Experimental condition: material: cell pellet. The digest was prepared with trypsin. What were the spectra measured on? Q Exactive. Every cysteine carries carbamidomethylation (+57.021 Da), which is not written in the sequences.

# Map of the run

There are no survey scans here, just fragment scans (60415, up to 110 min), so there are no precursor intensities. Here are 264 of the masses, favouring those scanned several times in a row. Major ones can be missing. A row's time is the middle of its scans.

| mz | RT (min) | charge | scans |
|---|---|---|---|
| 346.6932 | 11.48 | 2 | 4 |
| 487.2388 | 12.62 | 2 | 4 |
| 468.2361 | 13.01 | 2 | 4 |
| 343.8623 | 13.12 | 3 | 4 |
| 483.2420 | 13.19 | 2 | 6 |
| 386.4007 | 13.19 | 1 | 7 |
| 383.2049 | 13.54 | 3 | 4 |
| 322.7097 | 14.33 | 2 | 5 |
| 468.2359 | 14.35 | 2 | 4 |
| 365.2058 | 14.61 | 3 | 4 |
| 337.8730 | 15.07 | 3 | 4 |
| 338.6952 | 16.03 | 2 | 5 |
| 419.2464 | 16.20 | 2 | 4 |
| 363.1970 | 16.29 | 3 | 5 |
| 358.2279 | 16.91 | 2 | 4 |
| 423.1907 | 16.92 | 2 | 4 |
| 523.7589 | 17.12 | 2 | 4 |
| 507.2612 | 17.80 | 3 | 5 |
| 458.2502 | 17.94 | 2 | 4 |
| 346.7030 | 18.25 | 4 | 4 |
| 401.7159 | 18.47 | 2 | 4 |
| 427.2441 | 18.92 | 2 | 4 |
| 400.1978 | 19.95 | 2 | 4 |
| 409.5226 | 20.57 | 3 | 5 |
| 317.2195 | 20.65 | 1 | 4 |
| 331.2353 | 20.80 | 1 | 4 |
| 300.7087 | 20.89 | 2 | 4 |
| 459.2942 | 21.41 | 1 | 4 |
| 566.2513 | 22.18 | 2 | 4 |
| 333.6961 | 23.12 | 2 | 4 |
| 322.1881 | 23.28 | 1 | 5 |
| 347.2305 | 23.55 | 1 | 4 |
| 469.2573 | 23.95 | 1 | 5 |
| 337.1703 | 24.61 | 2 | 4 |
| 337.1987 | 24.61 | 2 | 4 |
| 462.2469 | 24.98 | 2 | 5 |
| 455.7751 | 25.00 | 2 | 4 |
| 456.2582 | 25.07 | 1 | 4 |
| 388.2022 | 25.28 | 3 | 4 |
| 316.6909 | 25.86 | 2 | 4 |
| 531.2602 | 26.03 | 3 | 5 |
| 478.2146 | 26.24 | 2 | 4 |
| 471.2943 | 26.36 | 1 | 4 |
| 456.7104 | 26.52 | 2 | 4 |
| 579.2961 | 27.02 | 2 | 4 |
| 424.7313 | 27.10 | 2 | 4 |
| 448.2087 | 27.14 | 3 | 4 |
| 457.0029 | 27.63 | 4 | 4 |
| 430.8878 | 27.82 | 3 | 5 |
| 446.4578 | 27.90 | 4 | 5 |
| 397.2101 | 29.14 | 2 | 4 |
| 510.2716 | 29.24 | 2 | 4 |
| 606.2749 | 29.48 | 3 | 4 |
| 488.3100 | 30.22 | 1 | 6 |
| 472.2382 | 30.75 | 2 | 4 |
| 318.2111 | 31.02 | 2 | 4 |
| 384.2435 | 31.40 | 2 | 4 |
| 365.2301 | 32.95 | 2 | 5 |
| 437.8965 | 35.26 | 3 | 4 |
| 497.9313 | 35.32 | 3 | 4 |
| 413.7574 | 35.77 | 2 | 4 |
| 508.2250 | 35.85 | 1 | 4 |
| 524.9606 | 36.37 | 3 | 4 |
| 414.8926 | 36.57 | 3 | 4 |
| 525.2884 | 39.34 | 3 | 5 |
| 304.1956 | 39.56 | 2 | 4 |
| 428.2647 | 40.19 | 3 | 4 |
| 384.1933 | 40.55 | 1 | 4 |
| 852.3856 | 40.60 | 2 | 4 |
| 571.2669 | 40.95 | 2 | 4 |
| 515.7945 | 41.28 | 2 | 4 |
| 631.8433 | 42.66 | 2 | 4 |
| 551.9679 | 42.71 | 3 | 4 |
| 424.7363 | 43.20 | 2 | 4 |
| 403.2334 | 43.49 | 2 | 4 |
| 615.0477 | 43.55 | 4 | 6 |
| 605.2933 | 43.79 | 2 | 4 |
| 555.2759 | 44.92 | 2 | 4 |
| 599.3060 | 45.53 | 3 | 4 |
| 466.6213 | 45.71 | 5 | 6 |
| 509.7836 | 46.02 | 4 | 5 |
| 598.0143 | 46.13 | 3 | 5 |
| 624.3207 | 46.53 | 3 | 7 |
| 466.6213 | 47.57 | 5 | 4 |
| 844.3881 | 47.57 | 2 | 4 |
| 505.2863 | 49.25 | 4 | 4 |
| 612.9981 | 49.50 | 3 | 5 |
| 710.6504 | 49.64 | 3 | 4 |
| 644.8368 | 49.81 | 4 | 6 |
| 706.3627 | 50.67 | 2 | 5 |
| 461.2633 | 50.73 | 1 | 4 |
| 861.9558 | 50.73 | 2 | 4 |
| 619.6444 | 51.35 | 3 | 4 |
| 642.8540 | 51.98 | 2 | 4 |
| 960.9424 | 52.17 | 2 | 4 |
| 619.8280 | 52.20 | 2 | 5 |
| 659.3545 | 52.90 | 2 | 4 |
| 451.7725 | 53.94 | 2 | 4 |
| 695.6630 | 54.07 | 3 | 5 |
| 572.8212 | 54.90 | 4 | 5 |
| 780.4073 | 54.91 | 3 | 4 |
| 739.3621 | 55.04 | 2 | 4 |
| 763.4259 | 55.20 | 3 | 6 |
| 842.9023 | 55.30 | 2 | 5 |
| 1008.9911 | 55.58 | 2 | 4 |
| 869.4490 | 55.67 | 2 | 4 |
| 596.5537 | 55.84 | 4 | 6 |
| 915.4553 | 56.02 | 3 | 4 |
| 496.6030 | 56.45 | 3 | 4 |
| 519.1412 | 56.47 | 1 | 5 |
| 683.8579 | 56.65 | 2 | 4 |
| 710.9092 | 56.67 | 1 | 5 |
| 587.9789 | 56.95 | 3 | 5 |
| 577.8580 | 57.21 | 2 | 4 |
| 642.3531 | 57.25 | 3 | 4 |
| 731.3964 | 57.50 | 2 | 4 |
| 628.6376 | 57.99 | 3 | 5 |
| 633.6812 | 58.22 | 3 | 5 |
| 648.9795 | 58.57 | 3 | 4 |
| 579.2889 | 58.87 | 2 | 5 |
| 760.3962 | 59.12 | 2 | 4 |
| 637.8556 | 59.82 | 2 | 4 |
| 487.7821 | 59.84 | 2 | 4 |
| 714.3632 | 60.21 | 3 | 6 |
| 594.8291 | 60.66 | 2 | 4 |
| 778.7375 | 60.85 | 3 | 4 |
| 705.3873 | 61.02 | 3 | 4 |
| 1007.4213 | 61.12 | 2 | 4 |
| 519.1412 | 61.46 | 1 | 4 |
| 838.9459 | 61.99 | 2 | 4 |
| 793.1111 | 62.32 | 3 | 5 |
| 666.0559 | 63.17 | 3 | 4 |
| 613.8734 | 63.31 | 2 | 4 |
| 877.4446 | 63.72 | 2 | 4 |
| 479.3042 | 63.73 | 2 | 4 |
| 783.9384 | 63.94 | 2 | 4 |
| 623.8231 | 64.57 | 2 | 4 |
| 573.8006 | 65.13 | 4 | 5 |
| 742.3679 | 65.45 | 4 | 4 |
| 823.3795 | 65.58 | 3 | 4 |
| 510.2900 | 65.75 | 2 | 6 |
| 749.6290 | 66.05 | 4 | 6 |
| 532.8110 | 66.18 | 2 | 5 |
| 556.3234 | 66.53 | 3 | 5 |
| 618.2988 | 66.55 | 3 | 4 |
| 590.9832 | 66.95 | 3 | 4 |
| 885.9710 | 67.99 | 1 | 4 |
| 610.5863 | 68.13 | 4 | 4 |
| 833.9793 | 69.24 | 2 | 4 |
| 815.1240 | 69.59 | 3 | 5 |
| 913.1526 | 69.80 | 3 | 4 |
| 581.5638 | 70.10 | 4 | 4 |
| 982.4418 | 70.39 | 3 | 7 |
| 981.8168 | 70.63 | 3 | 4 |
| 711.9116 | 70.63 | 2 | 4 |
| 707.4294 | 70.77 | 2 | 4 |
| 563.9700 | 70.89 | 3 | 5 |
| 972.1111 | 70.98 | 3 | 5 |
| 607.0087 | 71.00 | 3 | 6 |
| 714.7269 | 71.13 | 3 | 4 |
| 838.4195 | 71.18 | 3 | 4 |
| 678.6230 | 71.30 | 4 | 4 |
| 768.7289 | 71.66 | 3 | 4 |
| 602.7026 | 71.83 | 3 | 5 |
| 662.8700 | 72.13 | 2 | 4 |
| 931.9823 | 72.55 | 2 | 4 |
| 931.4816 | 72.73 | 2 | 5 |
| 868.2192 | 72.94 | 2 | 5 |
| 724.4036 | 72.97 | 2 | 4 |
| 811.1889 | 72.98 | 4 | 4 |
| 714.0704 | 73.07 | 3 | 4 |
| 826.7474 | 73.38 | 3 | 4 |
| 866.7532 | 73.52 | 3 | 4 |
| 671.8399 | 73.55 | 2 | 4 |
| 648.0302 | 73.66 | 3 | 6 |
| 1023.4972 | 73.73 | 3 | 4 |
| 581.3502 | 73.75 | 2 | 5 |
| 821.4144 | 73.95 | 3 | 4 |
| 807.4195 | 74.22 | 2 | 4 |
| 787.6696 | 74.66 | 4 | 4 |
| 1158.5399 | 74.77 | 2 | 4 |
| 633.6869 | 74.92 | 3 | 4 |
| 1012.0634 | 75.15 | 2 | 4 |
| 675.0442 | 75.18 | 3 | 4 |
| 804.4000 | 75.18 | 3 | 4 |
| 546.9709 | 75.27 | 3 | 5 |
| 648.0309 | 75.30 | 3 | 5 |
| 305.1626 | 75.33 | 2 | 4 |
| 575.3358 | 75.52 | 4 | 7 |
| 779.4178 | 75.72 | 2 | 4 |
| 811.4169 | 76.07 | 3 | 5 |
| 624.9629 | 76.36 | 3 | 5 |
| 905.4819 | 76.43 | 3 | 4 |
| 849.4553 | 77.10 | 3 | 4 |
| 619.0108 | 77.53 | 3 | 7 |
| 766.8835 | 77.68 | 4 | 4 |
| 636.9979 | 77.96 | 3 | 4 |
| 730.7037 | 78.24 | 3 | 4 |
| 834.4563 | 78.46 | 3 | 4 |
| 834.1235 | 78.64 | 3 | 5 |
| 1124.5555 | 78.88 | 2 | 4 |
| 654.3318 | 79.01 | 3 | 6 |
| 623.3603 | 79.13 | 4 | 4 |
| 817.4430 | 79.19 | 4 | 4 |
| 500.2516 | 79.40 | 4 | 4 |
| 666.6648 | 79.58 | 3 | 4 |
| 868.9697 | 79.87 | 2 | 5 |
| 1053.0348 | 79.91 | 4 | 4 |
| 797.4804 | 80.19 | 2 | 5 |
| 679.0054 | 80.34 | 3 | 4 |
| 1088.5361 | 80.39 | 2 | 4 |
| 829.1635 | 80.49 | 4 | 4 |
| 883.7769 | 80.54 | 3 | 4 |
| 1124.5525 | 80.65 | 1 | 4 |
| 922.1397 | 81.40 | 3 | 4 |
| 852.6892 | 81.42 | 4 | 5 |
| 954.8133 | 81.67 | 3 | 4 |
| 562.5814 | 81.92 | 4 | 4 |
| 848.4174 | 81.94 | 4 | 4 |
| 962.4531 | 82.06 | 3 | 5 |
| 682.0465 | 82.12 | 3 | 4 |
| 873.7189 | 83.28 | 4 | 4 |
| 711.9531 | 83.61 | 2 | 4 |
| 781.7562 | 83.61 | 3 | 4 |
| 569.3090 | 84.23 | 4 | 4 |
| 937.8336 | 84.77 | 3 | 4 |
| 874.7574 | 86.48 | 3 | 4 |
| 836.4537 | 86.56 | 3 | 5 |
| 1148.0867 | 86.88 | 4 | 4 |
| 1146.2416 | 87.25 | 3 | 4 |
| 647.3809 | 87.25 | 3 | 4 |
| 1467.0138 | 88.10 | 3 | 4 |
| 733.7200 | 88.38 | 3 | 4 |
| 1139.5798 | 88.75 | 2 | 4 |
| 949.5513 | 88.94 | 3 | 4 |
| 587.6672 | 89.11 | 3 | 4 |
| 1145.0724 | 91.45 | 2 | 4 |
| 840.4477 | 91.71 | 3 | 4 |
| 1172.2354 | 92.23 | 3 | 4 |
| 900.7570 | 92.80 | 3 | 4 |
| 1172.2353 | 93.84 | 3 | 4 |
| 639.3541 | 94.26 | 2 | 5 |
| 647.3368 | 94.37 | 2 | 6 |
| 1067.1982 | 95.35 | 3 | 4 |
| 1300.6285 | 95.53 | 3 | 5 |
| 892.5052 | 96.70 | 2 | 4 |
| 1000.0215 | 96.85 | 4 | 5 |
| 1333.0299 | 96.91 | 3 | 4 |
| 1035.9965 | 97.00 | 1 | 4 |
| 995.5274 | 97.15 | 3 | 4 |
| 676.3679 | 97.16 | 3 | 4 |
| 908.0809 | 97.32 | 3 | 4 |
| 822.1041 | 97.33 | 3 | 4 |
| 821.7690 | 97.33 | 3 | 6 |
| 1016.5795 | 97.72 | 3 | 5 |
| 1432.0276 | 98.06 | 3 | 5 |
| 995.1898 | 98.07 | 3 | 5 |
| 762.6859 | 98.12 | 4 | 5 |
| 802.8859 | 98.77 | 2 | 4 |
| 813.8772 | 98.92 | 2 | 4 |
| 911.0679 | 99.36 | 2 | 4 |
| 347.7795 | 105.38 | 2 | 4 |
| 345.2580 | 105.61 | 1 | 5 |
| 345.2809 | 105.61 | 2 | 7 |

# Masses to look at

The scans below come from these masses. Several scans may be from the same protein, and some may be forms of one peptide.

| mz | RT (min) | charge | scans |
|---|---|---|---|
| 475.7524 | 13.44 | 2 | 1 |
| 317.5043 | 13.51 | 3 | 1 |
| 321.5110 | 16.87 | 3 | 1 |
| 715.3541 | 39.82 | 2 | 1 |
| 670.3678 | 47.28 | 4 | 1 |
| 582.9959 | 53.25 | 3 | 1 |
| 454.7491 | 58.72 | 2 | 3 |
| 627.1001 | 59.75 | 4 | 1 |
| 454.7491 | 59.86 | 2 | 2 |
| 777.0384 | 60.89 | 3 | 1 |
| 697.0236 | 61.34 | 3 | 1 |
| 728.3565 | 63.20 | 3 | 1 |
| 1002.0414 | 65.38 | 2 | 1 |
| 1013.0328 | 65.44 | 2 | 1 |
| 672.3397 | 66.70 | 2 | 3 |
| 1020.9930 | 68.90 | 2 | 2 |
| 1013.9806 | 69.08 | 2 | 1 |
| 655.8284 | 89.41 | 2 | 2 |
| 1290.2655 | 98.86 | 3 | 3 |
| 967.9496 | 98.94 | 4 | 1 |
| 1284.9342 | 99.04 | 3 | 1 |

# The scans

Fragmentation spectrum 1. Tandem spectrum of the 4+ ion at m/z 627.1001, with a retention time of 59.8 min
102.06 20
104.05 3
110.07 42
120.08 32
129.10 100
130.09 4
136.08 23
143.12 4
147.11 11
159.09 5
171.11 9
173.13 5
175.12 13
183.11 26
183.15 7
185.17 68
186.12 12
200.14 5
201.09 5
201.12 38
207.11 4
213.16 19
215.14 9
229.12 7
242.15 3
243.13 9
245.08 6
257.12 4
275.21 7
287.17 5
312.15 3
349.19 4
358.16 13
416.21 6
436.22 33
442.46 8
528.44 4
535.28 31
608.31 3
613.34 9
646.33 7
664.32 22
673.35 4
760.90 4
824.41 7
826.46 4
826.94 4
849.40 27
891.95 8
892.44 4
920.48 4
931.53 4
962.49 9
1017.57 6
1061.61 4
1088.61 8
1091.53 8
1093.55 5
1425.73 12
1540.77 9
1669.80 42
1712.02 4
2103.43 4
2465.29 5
Interpretation: EVTGKEPLIEAIHAGLECGIIKK (0.90)
Annotation: 102.06 a_1 | 110.07 immonium H | 129.10 y_1-18 | 130.09 y_1-17 | 147.11 y_1 | 201.12 a_2 | 229.12 b_2 | 275.21 y_2 | 312.15 b_3-18 | 613.34 y_11^2+ | 826.46 y_15^2+ | 931.53 y_17^2+ | 1017.57 y_9 | 1088.61 y_10

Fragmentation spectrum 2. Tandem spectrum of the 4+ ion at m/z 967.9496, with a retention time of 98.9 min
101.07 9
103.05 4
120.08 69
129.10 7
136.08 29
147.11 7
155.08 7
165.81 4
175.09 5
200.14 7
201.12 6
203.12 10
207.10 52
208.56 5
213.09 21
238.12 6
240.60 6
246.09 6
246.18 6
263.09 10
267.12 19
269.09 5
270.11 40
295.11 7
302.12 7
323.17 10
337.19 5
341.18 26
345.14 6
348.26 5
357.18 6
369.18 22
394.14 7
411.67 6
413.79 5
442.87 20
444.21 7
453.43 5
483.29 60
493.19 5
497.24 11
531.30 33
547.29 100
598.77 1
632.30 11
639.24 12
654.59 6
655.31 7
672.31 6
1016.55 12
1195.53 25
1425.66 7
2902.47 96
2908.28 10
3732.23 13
Interpretation: MYTNELSENLIDFMMMVPDGVQYMNLEIPGM(+15.99)VK (0.55)
Annotation: 101.07 immonium Q | 120.08 immonium F | 129.10 y_1-18 | 136.08 immonium Y | 147.11 y_1 | 246.18 y_2 | 267.12 a_2 | 270.11 internal PDG | 295.11 b_2 | 302.12 internal PGM(+15.99) | 345.14 internal TNE | 357.18 internal NEL | 369.18 internal VPDG | 394.14 internal DFM | 483.29 y_5-64 | 497.24 internal PDGVQ | 547.29 y_5 | 639.24 b_5 | 1016.55 y_9 | 1195.53 b_10

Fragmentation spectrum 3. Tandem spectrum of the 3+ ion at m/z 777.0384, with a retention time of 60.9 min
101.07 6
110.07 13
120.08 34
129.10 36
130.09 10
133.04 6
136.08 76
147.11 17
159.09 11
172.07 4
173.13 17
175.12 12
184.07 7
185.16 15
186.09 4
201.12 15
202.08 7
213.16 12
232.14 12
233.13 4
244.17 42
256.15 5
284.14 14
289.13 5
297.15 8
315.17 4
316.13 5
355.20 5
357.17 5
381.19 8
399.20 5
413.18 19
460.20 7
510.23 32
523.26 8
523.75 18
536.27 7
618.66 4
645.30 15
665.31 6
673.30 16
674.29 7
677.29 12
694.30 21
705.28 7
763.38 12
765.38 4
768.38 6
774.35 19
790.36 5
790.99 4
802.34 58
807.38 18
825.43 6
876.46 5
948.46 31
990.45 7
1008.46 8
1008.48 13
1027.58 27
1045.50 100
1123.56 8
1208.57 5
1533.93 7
Interpretation: CKGNFSINSIYPPWEYEPK (0.99)
Annotation: 120.08 immonium F | 129.10 y_1-18 | 130.09 y_1-17 | 133.04 a_1 | 136.08 immonium Y | 147.11 y_1 | 159.09 immonium W | 172.07 internal GN | 173.13 internal SI-28 | 184.07 internal NS-18 | 201.12 internal SI | 202.08 internal NS | 244.17 y_2 | 256.15 internal PW-28 | 284.14 internal PW | 289.13 b_2 | 297.15 internal SIN-18 | 315.17 internal SIN | 316.13 internal WE | 355.20 y_3-18 | 381.19 internal PPW | 413.18 internal PWE | 460.20 b_4 | 510.23 internal PPWE | 523.26 y_8^2+ | 536.27 y_4 | 665.31 y_5 | 673.30 internal PPWEY | 694.30 b_6 | 705.28 internal PWEYE | 790.36 b_7-17 | 802.34 internal PPWEYE | 807.38 b_7 | 948.46 y_7 | 990.45 b_9-18 | 1008.46 b_9 | 1045.50 y_8 | 1208.57 y_9

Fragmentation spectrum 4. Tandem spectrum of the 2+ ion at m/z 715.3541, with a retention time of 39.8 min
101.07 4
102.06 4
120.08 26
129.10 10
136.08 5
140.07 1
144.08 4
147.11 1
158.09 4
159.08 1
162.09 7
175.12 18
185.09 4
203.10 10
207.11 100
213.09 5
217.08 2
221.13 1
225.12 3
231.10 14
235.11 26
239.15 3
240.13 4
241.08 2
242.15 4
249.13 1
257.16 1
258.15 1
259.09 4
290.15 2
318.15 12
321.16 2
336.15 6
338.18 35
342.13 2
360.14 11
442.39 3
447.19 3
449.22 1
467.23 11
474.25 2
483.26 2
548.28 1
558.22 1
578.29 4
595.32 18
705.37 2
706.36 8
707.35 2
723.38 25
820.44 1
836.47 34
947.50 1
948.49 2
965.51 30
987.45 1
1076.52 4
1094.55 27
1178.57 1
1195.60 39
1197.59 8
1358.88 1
Interpretation: SFTEELQKEYR (0.99)
Annotation: 101.07 immonium Q | 102.06 immonium E | 120.08 immonium F | 136.08 immonium Y | 158.09 y_1-17 | 175.12 y_1 | 203.10 internal TE-28 | 207.11 a_2 | 213.09 internal TE-18 | 221.13 internal FT-28 | 231.10 internal TE | 235.11 b_2 | 240.13 internal KE-18 | 241.08 internal EE-18 | 242.15 internal LQ | 249.13 internal FT | 257.16 internal QK | 258.15 internal KE | 259.09 internal EE | 318.15 b_3-18 | 321.16 y_2-17 | 336.15 b_3 | 338.18 y_2 | 342.13 internal TEE-18 | 360.14 internal TEE | 447.19 b_4-18 | 449.22 y_3-18 | 467.23 y_3 | 474.25 y_7-18^2+ | 483.26 y_7^2+ | 578.29 y_4-17 | 595.32 y_4 | 705.37 y_5-18 | 723.38 y_5 | 836.47 y_6 | 947.50 y_7-18 | 948.49 y_7-17 | 965.51 y_7 | 1094.55 y_8 | 1178.57 y_9-17 | 1195.60 y_9

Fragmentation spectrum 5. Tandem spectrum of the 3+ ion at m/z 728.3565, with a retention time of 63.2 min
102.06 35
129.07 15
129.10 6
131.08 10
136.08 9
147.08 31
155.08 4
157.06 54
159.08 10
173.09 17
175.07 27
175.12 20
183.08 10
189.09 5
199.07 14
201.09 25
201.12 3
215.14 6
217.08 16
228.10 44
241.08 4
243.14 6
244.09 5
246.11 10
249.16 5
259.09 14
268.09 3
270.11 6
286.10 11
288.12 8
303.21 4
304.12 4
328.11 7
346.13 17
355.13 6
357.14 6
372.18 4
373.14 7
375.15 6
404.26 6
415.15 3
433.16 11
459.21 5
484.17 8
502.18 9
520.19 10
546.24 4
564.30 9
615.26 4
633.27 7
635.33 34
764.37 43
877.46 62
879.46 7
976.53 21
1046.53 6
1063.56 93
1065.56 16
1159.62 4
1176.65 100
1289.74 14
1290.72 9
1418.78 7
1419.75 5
Interpretation: SSAESSSEEILSVIEACTKR (0.99)
Annotation: 102.06 immonium E | 131.08 internal SA-28 | 147.08 a_2 | 157.06 b_2-18 | 159.08 internal SA | 173.09 internal AE-28 | 175.07 b_2 | 175.12 y_1 | 183.08 internal AE-18 | 189.09 internal ES-28 | 199.07 internal ES-18 | 201.09 internal AE | 201.12 internal LS | 215.14 internal EI-28 | 217.08 internal ES | 228.10 b_3-18 | 241.08 internal EE-18 | 243.14 internal EI | 246.11 b_3 | 259.09 internal EE | 270.11 internal SAE-18 | 286.10 internal ESS-18 | 288.12 internal SAE | 303.21 y_2 | 304.12 internal ESS | 328.11 internal SEE-18 | 346.13 internal SEE | 357.14 b_4-18 | 372.18 internal EEI | 375.15 b_4 | 404.26 y_3 | 433.16 internal SSEE | 459.21 internal SEEI | 564.30 y_4 | 635.33 y_5 | 764.37 y_6 | 877.46 y_7 | 976.53 y_8 | 1046.53 y_9-17 | 1063.56 y_9 | 1159.62 y_10-17 | 1176.65 y_10 | 1289.74 y_11 | 1418.78 y_12

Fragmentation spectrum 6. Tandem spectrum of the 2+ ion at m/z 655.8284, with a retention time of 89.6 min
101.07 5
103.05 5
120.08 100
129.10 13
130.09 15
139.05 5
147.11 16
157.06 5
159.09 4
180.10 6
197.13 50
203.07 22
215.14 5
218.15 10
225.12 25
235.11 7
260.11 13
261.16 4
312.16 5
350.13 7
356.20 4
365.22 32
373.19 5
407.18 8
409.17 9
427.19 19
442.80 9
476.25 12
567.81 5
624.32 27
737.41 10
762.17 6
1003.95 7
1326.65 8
Interpretation: (-17.03)-QISDFLMQFAK (0.99)
Annotation: 101.07 immonium Q | 120.08 immonium F | 129.10 y_1-18 | 130.09 y_1-17 | 147.11 y_1 | 197.13 a_2 | 203.07 internal SD | 218.15 y_2 | 225.12 b_2 | 260.11 internal MQ | 261.16 internal FL | 312.16 b_3 | 350.13 internal SDF | 365.22 y_3 | 373.19 internal LMQ | 407.18 internal MQF | 409.17 b_4-18 | 427.19 b_4 | 476.25 y_4-17 | 624.32 y_5 | 737.41 y_6

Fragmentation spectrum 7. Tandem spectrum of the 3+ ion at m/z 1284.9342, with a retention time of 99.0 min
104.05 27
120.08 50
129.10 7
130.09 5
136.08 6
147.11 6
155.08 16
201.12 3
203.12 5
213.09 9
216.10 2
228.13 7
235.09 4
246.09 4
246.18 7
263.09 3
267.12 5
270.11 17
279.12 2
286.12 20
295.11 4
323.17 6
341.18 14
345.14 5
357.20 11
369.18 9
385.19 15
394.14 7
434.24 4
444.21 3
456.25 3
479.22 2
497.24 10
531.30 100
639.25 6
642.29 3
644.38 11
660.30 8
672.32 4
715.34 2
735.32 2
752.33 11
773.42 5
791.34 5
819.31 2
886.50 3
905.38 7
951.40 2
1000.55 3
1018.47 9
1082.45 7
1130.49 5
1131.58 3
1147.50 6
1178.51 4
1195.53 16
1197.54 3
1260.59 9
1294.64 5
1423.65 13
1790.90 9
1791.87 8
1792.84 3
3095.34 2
Interpretation: MYTNELSENLIDFMMMVPDGVQYMNLEIPGMVK (0.99)
Annotation: 104.05 immonium M | 120.08 immonium F | 129.10 y_1-18 | 130.09 y_1-17 | 136.08 immonium Y | 147.11 y_1 | 155.08 internal PG | 201.12 internal LS | 213.09 internal PD | 216.10 internal TN | 228.13 internal NL | 235.09 internal MM-28 | 246.09 internal MN | 246.18 y_2 | 263.09 internal MM | 267.12 a_2 | 270.11 internal PDG | 279.12 internal FM | 286.12 internal PGM | 295.11 b_2 | 345.14 internal TNE | 369.18 internal VPDG | 385.19 internal PGMV | 394.14 internal DFM | 434.24 y_4 | 444.21 internal NELS | 456.25 internal NLID | 497.24 internal PDGVQ | 531.30 y_5 | 639.25 b_5 | 644.38 y_6 | 660.30 internal PDGVQY | 752.33 b_6 | 773.42 y_7 | 886.50 y_8 | 1000.55 y_9 | 1082.45 b_9 | 1131.58 y_10 | 1178.51 b_10-17 | 1195.53 b_10 | 1294.64 y_11 | 1423.65 b_12 | 1790.90 y_16

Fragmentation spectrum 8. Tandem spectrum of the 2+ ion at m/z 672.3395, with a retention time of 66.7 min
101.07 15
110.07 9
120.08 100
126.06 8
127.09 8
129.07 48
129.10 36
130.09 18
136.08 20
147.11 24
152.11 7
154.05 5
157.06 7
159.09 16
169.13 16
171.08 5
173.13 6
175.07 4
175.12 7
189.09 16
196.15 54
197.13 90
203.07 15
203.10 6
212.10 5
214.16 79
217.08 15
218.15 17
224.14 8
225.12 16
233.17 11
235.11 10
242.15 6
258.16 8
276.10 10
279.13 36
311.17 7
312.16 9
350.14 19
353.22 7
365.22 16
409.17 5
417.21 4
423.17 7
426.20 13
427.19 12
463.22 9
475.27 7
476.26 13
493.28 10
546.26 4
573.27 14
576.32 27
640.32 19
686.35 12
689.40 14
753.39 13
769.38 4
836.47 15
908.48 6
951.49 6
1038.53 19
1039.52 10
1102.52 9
Against scan 6, this peptide measures about 33.02 Da heavier. Shared peaks include that scan's y_1, y_2 and y_3.
Interpretation: QISDFLM(+15.99)QFAK (0.99)
Annotation: 101.07 a_1 | 120.08 immonium F | 129.10 y_1-18 | 130.09 y_1-17 | 147.11 y_1 | 175.07 internal SD-28 | 203.07 internal SD | 214.16 a_2 | 218.15 y_2 | 224.14 b_2-18 | 225.12 b_2-17 | 242.15 b_2 | 276.10 internal M(+15.99)Q | 311.17 b_3-18 | 312.16 b_3-17 | 350.14 internal SDF | 365.22 y_3 | 423.17 internal M(+15.99)QF | 426.20 b_4-18 | 427.19 b_4-17 | 463.22 internal ISDF | 475.27 y_4-18 | 476.26 y_4-17 | 493.28 y_4 | 573.27 b_5-18 | 576.32 y_5-64 | 640.32 y_5 | 686.35 b_6-18 | 689.40 y_6-64 | 753.39 y_6 | 836.47 y_7-64 | 951.49 y_8-64 | 1102.52 y_9

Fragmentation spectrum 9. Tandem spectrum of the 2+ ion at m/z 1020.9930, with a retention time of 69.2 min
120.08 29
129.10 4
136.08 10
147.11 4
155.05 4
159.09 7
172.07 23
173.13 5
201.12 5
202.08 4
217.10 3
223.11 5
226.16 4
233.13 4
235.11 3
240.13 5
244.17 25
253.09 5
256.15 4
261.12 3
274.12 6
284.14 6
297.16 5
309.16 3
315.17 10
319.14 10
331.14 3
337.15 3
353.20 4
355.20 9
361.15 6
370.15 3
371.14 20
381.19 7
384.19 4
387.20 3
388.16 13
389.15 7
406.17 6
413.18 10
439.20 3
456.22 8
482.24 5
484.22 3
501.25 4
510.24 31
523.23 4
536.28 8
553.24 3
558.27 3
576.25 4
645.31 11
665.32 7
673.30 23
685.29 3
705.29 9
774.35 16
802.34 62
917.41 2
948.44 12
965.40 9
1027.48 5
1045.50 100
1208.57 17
Relative to scan 3, this peptide measures about 288.12 Da lighter. Recurring here: that scan's y_1, y_2, y_4, y_5, y_7, y_8 and y_9. Moved by the same mass: scan 3's b_4 to 172.07 (b_2 here), b_6 to 406.17 (b_4 here).
Interpretation: GNFSINSIYPPWEYEPK (0.99)
Annotation: 120.08 immonium F | 129.10 y_1-18 | 136.08 immonium Y | 147.11 y_1 | 155.05 b_2-17 | 159.09 immonium W | 172.07 b_2 | 173.13 internal SI-28 | 201.12 internal SI | 202.08 internal NS | 217.10 internal FS-18 | 226.16 y_2-18 | 233.13 internal YP-28 | 235.11 internal FS | 244.17 y_2 | 256.15 internal PW-28 | 261.12 internal YP | 284.14 internal PW | 297.16 internal SIN-18 | 315.17 internal SIN | 319.14 b_3 | 355.20 y_3-18 | 381.19 internal PPW | 388.16 b_4-18 | 389.15 b_4-17 | 406.17 b_4 | 413.18 internal PWE | 501.25 b_5-18 | 510.24 internal PPWE | 536.28 y_4 | 576.25 internal PWEY | 665.32 y_5 | 673.30 internal PPWEY | 705.29 internal PWEYE | 802.34 internal PPWEYE | 948.44 y_7 | 1045.50 y_8 | 1208.57 y_9

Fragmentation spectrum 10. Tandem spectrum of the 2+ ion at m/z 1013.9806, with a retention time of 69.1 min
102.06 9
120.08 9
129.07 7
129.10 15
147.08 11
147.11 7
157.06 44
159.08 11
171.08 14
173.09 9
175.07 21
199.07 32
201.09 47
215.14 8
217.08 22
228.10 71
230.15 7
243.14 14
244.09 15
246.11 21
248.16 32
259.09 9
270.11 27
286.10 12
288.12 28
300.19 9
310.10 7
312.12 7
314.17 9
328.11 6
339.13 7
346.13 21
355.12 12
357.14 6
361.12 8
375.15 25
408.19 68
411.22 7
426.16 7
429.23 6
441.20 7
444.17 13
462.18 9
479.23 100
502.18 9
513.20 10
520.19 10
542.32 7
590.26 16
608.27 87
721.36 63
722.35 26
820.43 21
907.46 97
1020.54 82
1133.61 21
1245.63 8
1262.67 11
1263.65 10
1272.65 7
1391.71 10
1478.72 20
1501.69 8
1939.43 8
Against scan 5, this peptide measures about 156.10 Da lighter. The peaks in common include that scan's b_2, b_3 and b_4. Moved by the same mass: that scan's y_2 to 147.11 (y_1 here), y_3 to 248.16 (y_2 here), y_4 to 408.19 (y_3 here), y_5 to 479.23 (y_4 here), y_6 to 608.27 (y_5 here).
Interpretation: SSAESSSEEILSVIEACTK (0.99)
Annotation: 102.06 immonium E | 129.10 y_1-18 | 147.08 a_2 | 147.11 y_1 | 157.06 b_2-18 | 159.08 internal SA | 173.09 internal AE-28 | 175.07 b_2 | 199.07 internal ES-18 | 201.09 internal AE | 215.14 internal EI-28 | 217.08 internal ES | 228.10 b_3-18 | 230.15 y_2-18 | 243.14 internal EI | 246.11 b_3 | 248.16 y_2 | 259.09 internal EE | 270.11 internal SAE-18 | 288.12 internal SAE | 300.19 internal LSV | 314.17 internal IEA | 328.11 internal SEE-18 | 346.13 internal SEE | 357.14 b_4-18 | 361.12 internal EAC | 375.15 b_4 | 408.19 y_3 | 429.23 internal SVIE | 444.17 b_5-18 | 462.18 b_5 | 479.23 y_4 | 590.26 y_5-18 | 608.27 y_5 | 721.36 y_6 | 820.43 y_7 | 907.46 y_8 | 1020.54 y_9 | 1133.61 y_10 | 1245.63 y_11-17 | 1262.67 y_11 | 1391.71 y_12 | 1478.72 y_13

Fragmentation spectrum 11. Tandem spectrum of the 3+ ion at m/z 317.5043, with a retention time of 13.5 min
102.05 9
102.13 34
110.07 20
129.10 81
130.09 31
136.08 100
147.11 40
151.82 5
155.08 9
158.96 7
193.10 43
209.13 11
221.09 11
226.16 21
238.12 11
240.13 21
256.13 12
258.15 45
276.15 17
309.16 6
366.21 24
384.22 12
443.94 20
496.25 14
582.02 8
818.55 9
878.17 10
Interpretation: KPGTAGYEK (0.99)
Annotation: 102.05 immonium E | 129.10 y_1-18 | 130.09 y_1-17 | 136.08 immonium Y | 147.11 y_1 | 155.08 internal PG | 193.10 internal GY-28 | 209.13 b_2-17 | 221.09 internal GY | 226.16 b_2 | 238.12 internal PGT-18 | 256.13 internal PGT | 258.15 y_2-18 | 276.15 y_2 | 366.21 b_4-18 | 384.22 b_4 | 496.25 y_4

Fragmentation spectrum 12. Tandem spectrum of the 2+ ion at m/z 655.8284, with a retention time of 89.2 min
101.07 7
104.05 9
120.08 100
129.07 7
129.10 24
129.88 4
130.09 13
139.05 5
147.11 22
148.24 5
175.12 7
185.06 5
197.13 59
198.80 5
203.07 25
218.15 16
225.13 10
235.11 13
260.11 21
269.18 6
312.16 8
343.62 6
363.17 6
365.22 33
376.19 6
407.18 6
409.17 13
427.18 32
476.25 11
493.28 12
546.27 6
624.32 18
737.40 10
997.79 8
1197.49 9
Same precursor as scan 6 and at about the same time. The peaks in common include that scan's b_2, b_3, b_4, y_1, y_2, y_3, y_5 and y_6.
Interpretation: (-17.03)-QISDFLMQFAK (0.99)
Annotation: 101.07 immonium Q | 104.05 immonium M | 120.08 immonium F | 129.10 y_1-18 | 130.09 y_1-17 | 147.11 y_1 | 185.06 internal SD-18 | 197.13 a_2 | 203.07 internal SD | 218.15 y_2 | 225.13 b_2 | 260.11 internal MQ | 312.16 b_3 | 365.22 y_3 | 376.19 internal DFL | 407.18 internal MQF | 409.17 b_4-18 | 427.18 b_4 | 476.25 y_4-17 | 493.28 y_4 | 624.32 y_5 | 737.40 y_6

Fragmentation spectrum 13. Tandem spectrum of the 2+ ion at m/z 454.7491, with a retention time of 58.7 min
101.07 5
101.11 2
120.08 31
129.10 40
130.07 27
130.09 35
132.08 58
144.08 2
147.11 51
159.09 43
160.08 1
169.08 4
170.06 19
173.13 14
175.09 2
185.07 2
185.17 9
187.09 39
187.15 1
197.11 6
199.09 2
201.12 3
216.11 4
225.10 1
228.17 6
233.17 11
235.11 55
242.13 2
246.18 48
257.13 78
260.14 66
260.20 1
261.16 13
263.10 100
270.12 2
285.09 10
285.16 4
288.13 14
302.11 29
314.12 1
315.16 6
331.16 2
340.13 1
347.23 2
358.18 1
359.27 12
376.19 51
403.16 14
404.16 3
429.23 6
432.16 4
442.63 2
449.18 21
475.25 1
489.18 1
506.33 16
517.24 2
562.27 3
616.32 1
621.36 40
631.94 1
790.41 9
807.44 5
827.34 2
Interpretation: TWDFLVK (0.99)
Annotation: 101.11 immonium K | 120.08 immonium F | 129.10 y_1-18 | 130.09 y_1-17 | 147.11 y_1 | 159.09 immonium W | 228.17 y_2-18 | 246.18 y_2 | 260.14 a_2 | 270.12 b_2-18 | 288.13 b_2 | 359.27 y_3 | 376.19 internal DFL | 403.16 b_3 | 449.18 internal WDF | 475.25 internal DFLV | 506.33 y_4 | 562.27 internal WDFL | 621.36 y_5 | 790.41 y_6-17 | 807.44 y_6

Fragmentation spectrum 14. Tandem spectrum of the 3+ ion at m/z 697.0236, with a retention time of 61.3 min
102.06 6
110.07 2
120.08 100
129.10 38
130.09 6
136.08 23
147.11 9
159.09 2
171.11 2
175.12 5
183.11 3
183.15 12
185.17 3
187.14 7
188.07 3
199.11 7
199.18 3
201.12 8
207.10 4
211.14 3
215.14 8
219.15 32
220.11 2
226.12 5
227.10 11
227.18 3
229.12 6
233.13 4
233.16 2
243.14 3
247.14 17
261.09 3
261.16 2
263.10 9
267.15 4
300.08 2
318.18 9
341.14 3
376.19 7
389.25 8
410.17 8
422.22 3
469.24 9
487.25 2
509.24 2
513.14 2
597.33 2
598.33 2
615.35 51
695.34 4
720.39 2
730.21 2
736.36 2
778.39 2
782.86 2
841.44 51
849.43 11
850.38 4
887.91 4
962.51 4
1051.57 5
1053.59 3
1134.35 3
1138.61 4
Interpretation: VFFDIVDDSPIPEPENKK (0.90)
Annotation: 102.06 immonium E | 120.08 immonium F | 129.10 y_1-18 | 130.09 y_1-17 | 147.11 y_1 | 183.15 internal PI-28 | 199.11 internal PE-28 | 201.12 internal DI-28 | 211.14 internal PI | 219.15 a_2 | 227.10 internal PE | 229.12 internal DI | 247.14 b_2 | 263.10 internal FD | 341.14 internal PEN | 376.19 internal FDI | 389.25 y_3 | 410.17 internal FFD | 469.24 internal PENK | 509.24 b_4 | 597.33 y_5-18 | 598.33 y_5-17 | 615.35 y_5 | 841.44 y_7 | 1051.57 y_9 | 1138.61 y_10

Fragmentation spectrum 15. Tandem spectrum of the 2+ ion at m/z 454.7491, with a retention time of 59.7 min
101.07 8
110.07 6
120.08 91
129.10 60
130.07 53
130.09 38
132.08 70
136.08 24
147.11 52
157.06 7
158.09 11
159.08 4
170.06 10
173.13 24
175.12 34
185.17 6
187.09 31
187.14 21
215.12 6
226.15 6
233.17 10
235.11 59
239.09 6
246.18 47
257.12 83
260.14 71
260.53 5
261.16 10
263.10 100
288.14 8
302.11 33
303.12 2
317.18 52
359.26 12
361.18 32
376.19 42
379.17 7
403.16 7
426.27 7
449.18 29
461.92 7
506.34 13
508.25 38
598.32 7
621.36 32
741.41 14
Same precursor as scan 13. Shared peaks include that scan's b_2, b_3, y_1, y_2, y_3, y_4 and y_5.
Interpretation: TWDFLVK (0.99)
Annotation: 120.08 immonium F | 129.10 y_1-18 | 130.09 y_1-17 | 147.11 y_1 | 246.18 y_2 | 260.14 a_2 | 288.14 b_2 | 359.26 y_3 | 376.19 internal DFL | 403.16 b_3 | 449.18 internal WDF | 506.34 y_4 | 621.36 y_5

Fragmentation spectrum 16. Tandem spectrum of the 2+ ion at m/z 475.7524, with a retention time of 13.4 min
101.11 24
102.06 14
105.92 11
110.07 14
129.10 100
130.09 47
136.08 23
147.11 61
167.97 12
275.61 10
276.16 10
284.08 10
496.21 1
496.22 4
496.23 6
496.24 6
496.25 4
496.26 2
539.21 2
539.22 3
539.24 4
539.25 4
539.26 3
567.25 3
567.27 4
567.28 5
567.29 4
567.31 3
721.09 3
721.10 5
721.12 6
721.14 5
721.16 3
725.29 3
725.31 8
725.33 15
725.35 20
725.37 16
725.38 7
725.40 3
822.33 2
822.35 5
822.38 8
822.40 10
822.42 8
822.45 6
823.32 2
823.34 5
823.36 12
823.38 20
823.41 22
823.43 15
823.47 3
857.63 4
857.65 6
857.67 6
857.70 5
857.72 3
Same neutral mass as scan 11, in a different charge state and at about the same time. The peaks in common include that scan's y_1, y_2 and y_4.
Interpretation: KPGTAGYEK (0.99)
Annotation: 101.11 a_1 | 102.06 immonium E | 129.10 y_1-18 | 130.09 y_1-17 | 136.08 immonium Y | 147.11 y_1 | 276.16 y_2 | 496.24 y_4 | 567.28 y_5 | 725.35 y_7 | 822.40 y_8

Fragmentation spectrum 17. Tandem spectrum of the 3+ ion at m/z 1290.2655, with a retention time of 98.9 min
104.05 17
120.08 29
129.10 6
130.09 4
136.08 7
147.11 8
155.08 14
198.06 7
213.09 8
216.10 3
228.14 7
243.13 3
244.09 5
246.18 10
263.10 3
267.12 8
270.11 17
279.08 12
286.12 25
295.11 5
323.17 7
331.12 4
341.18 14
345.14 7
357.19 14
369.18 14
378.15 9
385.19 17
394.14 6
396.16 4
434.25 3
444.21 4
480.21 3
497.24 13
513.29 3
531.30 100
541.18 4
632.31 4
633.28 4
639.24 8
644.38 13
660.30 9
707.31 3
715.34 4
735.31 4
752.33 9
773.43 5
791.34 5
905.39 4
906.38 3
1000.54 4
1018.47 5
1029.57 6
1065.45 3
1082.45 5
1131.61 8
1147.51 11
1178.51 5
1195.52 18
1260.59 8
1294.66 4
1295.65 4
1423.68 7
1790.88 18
Interpretation: MYTNELSENLIDFMMM(+15.99)VPDGVQYMNLEIPGMVK (0.40) / MYTNELSENLIDFMM(+15.99)MVPDGVQYMNLEIPGMVK (0.30) / MYTNELSENLIDFM(+15.99)MMVPDGVQYMNLEIPGMVK (0.25)
Annotation (best match): 104.05 immonium M | 120.08 immonium F | 129.10 y_1-18 | 130.09 y_1-17 | 136.08 immonium Y | 147.11 y_1 | 155.08 internal PG | 213.09 internal PD | 216.10 internal TN | 228.14 internal NL | 243.13 internal EL | 244.09 internal NE | 246.18 y_2 | 263.10 internal DF | 267.12 a_2 | 270.11 internal PDG | 279.08 internal MM(+15.99) | 286.12 internal PGM | 295.11 b_2 | 331.12 internal SEN | 345.14 internal TNE | 369.18 internal VPDG | 378.15 b_3-18 | 385.19 internal PGMV | 394.14 internal DFM | 396.16 b_3 | 434.25 y_4 | 444.21 internal NELS | 497.24 internal PDGVQ | 531.30 y_5 | 639.24 b_5 | 644.38 y_6 | 660.30 internal PDGVQY | 735.31 b_6-17 | 752.33 b_6 | 773.43 y_7 | 1000.54 y_9 | 1082.45 b_9 | 1131.61 y_10 | 1178.51 b_10-17 | 1195.52 b_10 | 1294.66 y_11 | 1790.88 y_16

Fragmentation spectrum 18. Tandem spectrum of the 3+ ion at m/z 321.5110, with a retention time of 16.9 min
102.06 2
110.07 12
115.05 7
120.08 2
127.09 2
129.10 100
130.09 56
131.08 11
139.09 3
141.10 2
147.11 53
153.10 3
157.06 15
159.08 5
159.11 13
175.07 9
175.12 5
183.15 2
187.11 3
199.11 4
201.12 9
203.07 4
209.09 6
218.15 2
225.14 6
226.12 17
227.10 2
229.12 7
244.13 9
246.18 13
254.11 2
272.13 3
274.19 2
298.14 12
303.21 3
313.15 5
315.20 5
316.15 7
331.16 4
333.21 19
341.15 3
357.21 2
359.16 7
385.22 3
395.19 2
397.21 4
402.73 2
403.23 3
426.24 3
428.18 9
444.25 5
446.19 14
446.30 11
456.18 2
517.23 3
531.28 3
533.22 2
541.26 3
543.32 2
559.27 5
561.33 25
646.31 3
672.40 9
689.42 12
Interpretation: ASDKDLSVK (0.99)
Annotation: 129.10 y_1-18 | 130.09 y_1-17 | 131.08 a_2 | 147.11 y_1 | 159.08 b_2 | 246.18 y_2 | 298.14 internal DLS-18 | 313.15 internal SDK-18 | 315.20 y_3-18 | 316.15 internal DLS | 331.16 internal SDK | 333.21 y_3 | 357.21 internal KDL | 359.16 internal DKD | 402.73 y_7^2+ | 444.25 internal KDLS | 446.19 internal SDKD | 446.30 y_4 | 517.23 b_5 | 543.32 y_5-18 | 561.33 y_5 | 672.40 y_6-17 | 689.42 y_6

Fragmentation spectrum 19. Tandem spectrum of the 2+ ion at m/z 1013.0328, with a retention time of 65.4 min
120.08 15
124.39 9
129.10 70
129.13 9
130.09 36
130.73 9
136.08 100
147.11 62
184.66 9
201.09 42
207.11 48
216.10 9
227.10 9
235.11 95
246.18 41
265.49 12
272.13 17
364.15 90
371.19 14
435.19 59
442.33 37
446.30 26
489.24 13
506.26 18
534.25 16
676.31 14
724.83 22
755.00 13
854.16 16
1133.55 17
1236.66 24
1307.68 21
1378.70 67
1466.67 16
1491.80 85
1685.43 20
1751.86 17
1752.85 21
Interpretation: YAEAVIAAENPESVISIVK plus a sodium ion in place of a proton (+21.982 Da), site not determined (0.90)
Annotation: 129.10 y_1-18 | 130.09 y_1-17 | 136.08 immonium Y | 147.11 y_1 | 201.09 internal AE | 207.11 a_2 | 227.10 internal PE | 235.11 b_2 | 246.18 y_2 | 272.13 internal AEA | 364.15 b_3 | 371.19 internal AEAV | 435.19 b_4 | 446.30 y_4 | 506.26 a_5 | 534.25 b_5 | 1307.68 y_12 | 1378.70 y_13 | 1466.67 b_14 | 1491.80 y_14

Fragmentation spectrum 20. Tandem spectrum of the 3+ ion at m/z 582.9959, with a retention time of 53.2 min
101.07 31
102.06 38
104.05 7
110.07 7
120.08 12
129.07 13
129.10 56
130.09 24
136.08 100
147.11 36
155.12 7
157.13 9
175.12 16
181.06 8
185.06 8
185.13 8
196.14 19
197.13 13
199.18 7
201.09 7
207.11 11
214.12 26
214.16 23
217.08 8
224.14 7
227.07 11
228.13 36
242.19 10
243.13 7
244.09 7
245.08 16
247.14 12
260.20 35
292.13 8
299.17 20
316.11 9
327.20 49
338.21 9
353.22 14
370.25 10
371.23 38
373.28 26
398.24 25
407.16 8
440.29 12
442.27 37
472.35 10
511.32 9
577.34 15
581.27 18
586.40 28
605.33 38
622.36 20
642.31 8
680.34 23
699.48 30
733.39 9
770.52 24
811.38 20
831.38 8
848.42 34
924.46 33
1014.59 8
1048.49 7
Interpretation: KLEAYQDEALNVIIK (0.99)
Annotation: 101.07 immonium Q | 102.06 immonium E | 129.10 y_1-18 | 130.09 y_1-17 | 136.08 immonium Y | 147.11 y_1 | 157.13 internal AL-28 | 185.13 internal AL | 201.09 internal EA | 214.12 internal NV | 217.08 internal DE-28 | 227.07 internal DE-18 | 228.13 internal LN | 242.19 b_2 | 243.13 internal LE | 244.09 internal QD | 245.08 internal DE | 260.20 y_2 | 292.13 internal YQ | 299.17 internal ALN | 316.11 internal DEA | 327.20 internal LNV | 353.22 b_3-18 | 371.23 b_3 | 373.28 y_3 | 398.24 internal ALNV | 407.16 internal YQD | 440.29 internal LNVI | 442.27 b_4 | 472.35 y_4 | 577.34 a_5 | 586.40 y_5 | 605.33 b_5 | 699.48 y_6 | 733.39 b_6 | 770.52 y_7 | 831.38 b_7-17 | 848.42 b_7 | 1014.59 y_9 | 1048.49 b_9
Further peaks fit a co-eluting peptide: QILMVSGFDR/2 at m/z 583.31, with 175.12 y_1 | 581.27 y_5 | 680.34 y_6 | 811.38 y_7 | 924.46 y_8

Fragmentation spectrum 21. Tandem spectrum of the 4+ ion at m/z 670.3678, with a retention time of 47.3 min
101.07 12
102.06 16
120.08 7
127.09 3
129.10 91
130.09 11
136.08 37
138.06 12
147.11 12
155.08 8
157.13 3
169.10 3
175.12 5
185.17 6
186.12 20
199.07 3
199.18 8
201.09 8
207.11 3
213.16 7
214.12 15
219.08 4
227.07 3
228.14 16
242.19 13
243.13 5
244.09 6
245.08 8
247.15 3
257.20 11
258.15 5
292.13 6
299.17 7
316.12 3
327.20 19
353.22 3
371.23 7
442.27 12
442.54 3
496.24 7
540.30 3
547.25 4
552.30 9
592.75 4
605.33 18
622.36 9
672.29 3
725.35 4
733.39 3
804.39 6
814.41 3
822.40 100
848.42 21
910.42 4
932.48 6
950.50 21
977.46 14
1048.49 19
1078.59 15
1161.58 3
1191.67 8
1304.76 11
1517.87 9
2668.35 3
Compared with scan 20, the neutral mass is about 931.48 Da heavier. Shared peaks include scan 20's b_2, b_3, b_4, b_5, b_6, b_7, b_9 and y_1. Moved by the same mass: scan 20's y_2 to 1191.67 (y_11 here), y_3 to 1304.76 (y_12 here), y_5 to 1517.87 (y_14 here).
Interpretation: KLEAYQDEALNVIIKKPGTAGYEK (0.99)
Annotation: 101.07 immonium Q | 102.06 immonium E | 127.09 internal PG-28 | 129.10 y_1-18 | 130.09 y_1-17 | 136.08 immonium Y | 147.11 y_1 | 155.08 internal PG | 185.17 internal VI-28 | 186.12 internal NV-28 | 201.09 internal EA | 213.16 internal VI | 214.12 internal NV | 227.07 internal DE-18 | 228.14 internal LN | 242.19 b_2 | 243.13 internal LE | 244.09 internal QD | 245.08 internal DE | 257.20 internal KK | 258.15 y_2-18 | 292.13 internal YQ | 299.17 internal ALN | 316.12 internal DEA | 327.20 internal LNV | 353.22 b_3-18 | 371.23 b_3 | 442.27 b_4 | 496.24 y_4 | 547.25 internal PGTAGY | 605.33 b_5 | 725.35 y_7 | 733.39 b_6 | 804.39 y_8-18 | 822.40 y_8 | 848.42 b_7 | 932.48 y_9-18 | 950.50 y_9 | 977.46 b_8 | 1048.49 b_9 | 1078.59 y_10 | 1161.58 b_10 | 1191.67 y_11 | 1304.76 y_12 | 1517.87 y_14

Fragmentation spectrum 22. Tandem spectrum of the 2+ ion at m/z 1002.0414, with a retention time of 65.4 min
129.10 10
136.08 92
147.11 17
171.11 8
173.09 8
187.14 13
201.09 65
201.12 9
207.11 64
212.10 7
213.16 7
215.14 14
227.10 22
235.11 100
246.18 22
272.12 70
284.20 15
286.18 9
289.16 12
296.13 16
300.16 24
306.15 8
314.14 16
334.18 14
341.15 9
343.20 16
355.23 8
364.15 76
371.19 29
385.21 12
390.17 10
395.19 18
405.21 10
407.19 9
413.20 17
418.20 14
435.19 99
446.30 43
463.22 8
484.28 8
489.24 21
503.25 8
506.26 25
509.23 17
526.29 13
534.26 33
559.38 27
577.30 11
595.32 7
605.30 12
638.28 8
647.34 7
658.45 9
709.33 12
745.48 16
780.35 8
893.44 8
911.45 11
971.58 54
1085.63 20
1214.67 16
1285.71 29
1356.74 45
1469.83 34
Compared with scan 19, the neutral mass is about 21.98 Da lighter. Shared peaks include scan 19's b_2, b_3, b_4, b_5, y_1, y_2 and y_4. Moved by the same mass: that scan's y_12 to 1285.71, y_13 to 1356.74, y_14 to 1469.83.
Interpretation: YAEAVIAAENPESVISIVK (0.99)
Annotation: 129.10 y_1-18 | 136.08 immonium Y | 147.11 y_1 | 171.11 internal AV | 173.09 internal AE-28 | 201.09 internal AE | 201.12 internal IS | 207.11 a_2 | 212.10 internal NP | 213.16 internal VI | 227.10 internal PE | 235.11 b_2 | 246.18 y_2 | 272.12 internal AEA | 284.20 internal AVI | 296.13 internal PES-18 | 300.16 internal EAV | 314.14 internal PES | 341.15 internal ENP | 355.23 internal AVIA | 364.15 b_3 | 371.19 internal AEAV | 385.21 internal IAAE | 407.19 a_4 | 413.20 internal PESV | 435.19 b_4 | 446.30 y_4 | 526.29 internal PESVI | 534.26 b_5 | 559.38 y_5 | 647.34 b_6 | 658.45 y_6 | 745.48 y_7 | 971.58 y_9 | 1085.63 y_10 | 1214.67 y_11 | 1285.71 y_12 | 1356.74 y_13 | 1469.83 y_14

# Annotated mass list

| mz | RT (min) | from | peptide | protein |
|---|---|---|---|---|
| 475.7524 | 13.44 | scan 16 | KPGTAGYEK | pepD |
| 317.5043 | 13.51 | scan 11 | KPGTAGYEK | pepD |
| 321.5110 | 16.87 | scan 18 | ASDKDLSVK | pepD |
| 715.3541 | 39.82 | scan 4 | SFTEELQKEYR | pepD |
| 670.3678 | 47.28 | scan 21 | KLEAYQDEALNVIIKKPGTAGYEK | pepD |
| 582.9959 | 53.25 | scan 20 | KLEAYQDEALNVIIK | pepD |
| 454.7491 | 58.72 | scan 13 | TWDFLVK | pepD |
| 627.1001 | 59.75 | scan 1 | EVTGKEPLIEAIHAGLECGIIKK | pepD |
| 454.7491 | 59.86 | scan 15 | TWDFLVK | pepD |
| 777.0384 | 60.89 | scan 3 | CKGNFSINSIYPPWEYEPK | pepD |
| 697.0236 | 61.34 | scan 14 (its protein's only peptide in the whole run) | VFFDIVDDSPIPEPENKK | Uncharacterized protein (A0A5C0S3I3) (rests on one peptide) |
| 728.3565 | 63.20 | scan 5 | SSAESSSEEILSVIEACTKR | pepD |
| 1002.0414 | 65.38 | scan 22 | YAEAVIAAENPESVISIVK | pepD |
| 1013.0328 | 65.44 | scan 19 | YAEAVIAAENPESVISIVK with a sodium ion in place of a proton (+21.982 Da) (unlocalised) | pepD |
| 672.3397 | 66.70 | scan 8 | QISDFLM(+15.99)QFAK | pepD |
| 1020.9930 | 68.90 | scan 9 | GNFSINSIYPPWEYEPK | pepD |
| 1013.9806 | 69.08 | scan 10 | SSAESSSEEILSVIEACTK | pepD |
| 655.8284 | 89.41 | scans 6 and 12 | (-17.03)-QISDFLMQFAK | pepD |
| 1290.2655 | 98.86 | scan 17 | MYTNELSENLIDFMMM(+15.99)VPDGVQYMNLEIPGMVK (site uncertain) | pepD |
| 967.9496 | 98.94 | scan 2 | MYTNELSENLIDFMMMVPDGVQYMNLEIPGM(+15.99)VK (uncertain) | pepD, if the peptide is right |
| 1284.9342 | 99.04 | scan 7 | MYTNELSENLIDFMMMVPDGVQYMNLEIPGMVK | pepD |

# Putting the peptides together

- Scans 1, 3, 4, 5, 6, 7, 8, 9, 10, 11, 12, 13, 15, 16, 17, 18, 19, 20, 21 and 22: 14 peptides of Cytosol non-specific dipeptidase (pepD, A0A0B7GWJ3, Treponema phagedenis). These scans cover residues 31-41, 44-67, 259-297, 307-339, 362-400, 413-435 and 467-473 of its 479 residues. Scan 2 may belong here too.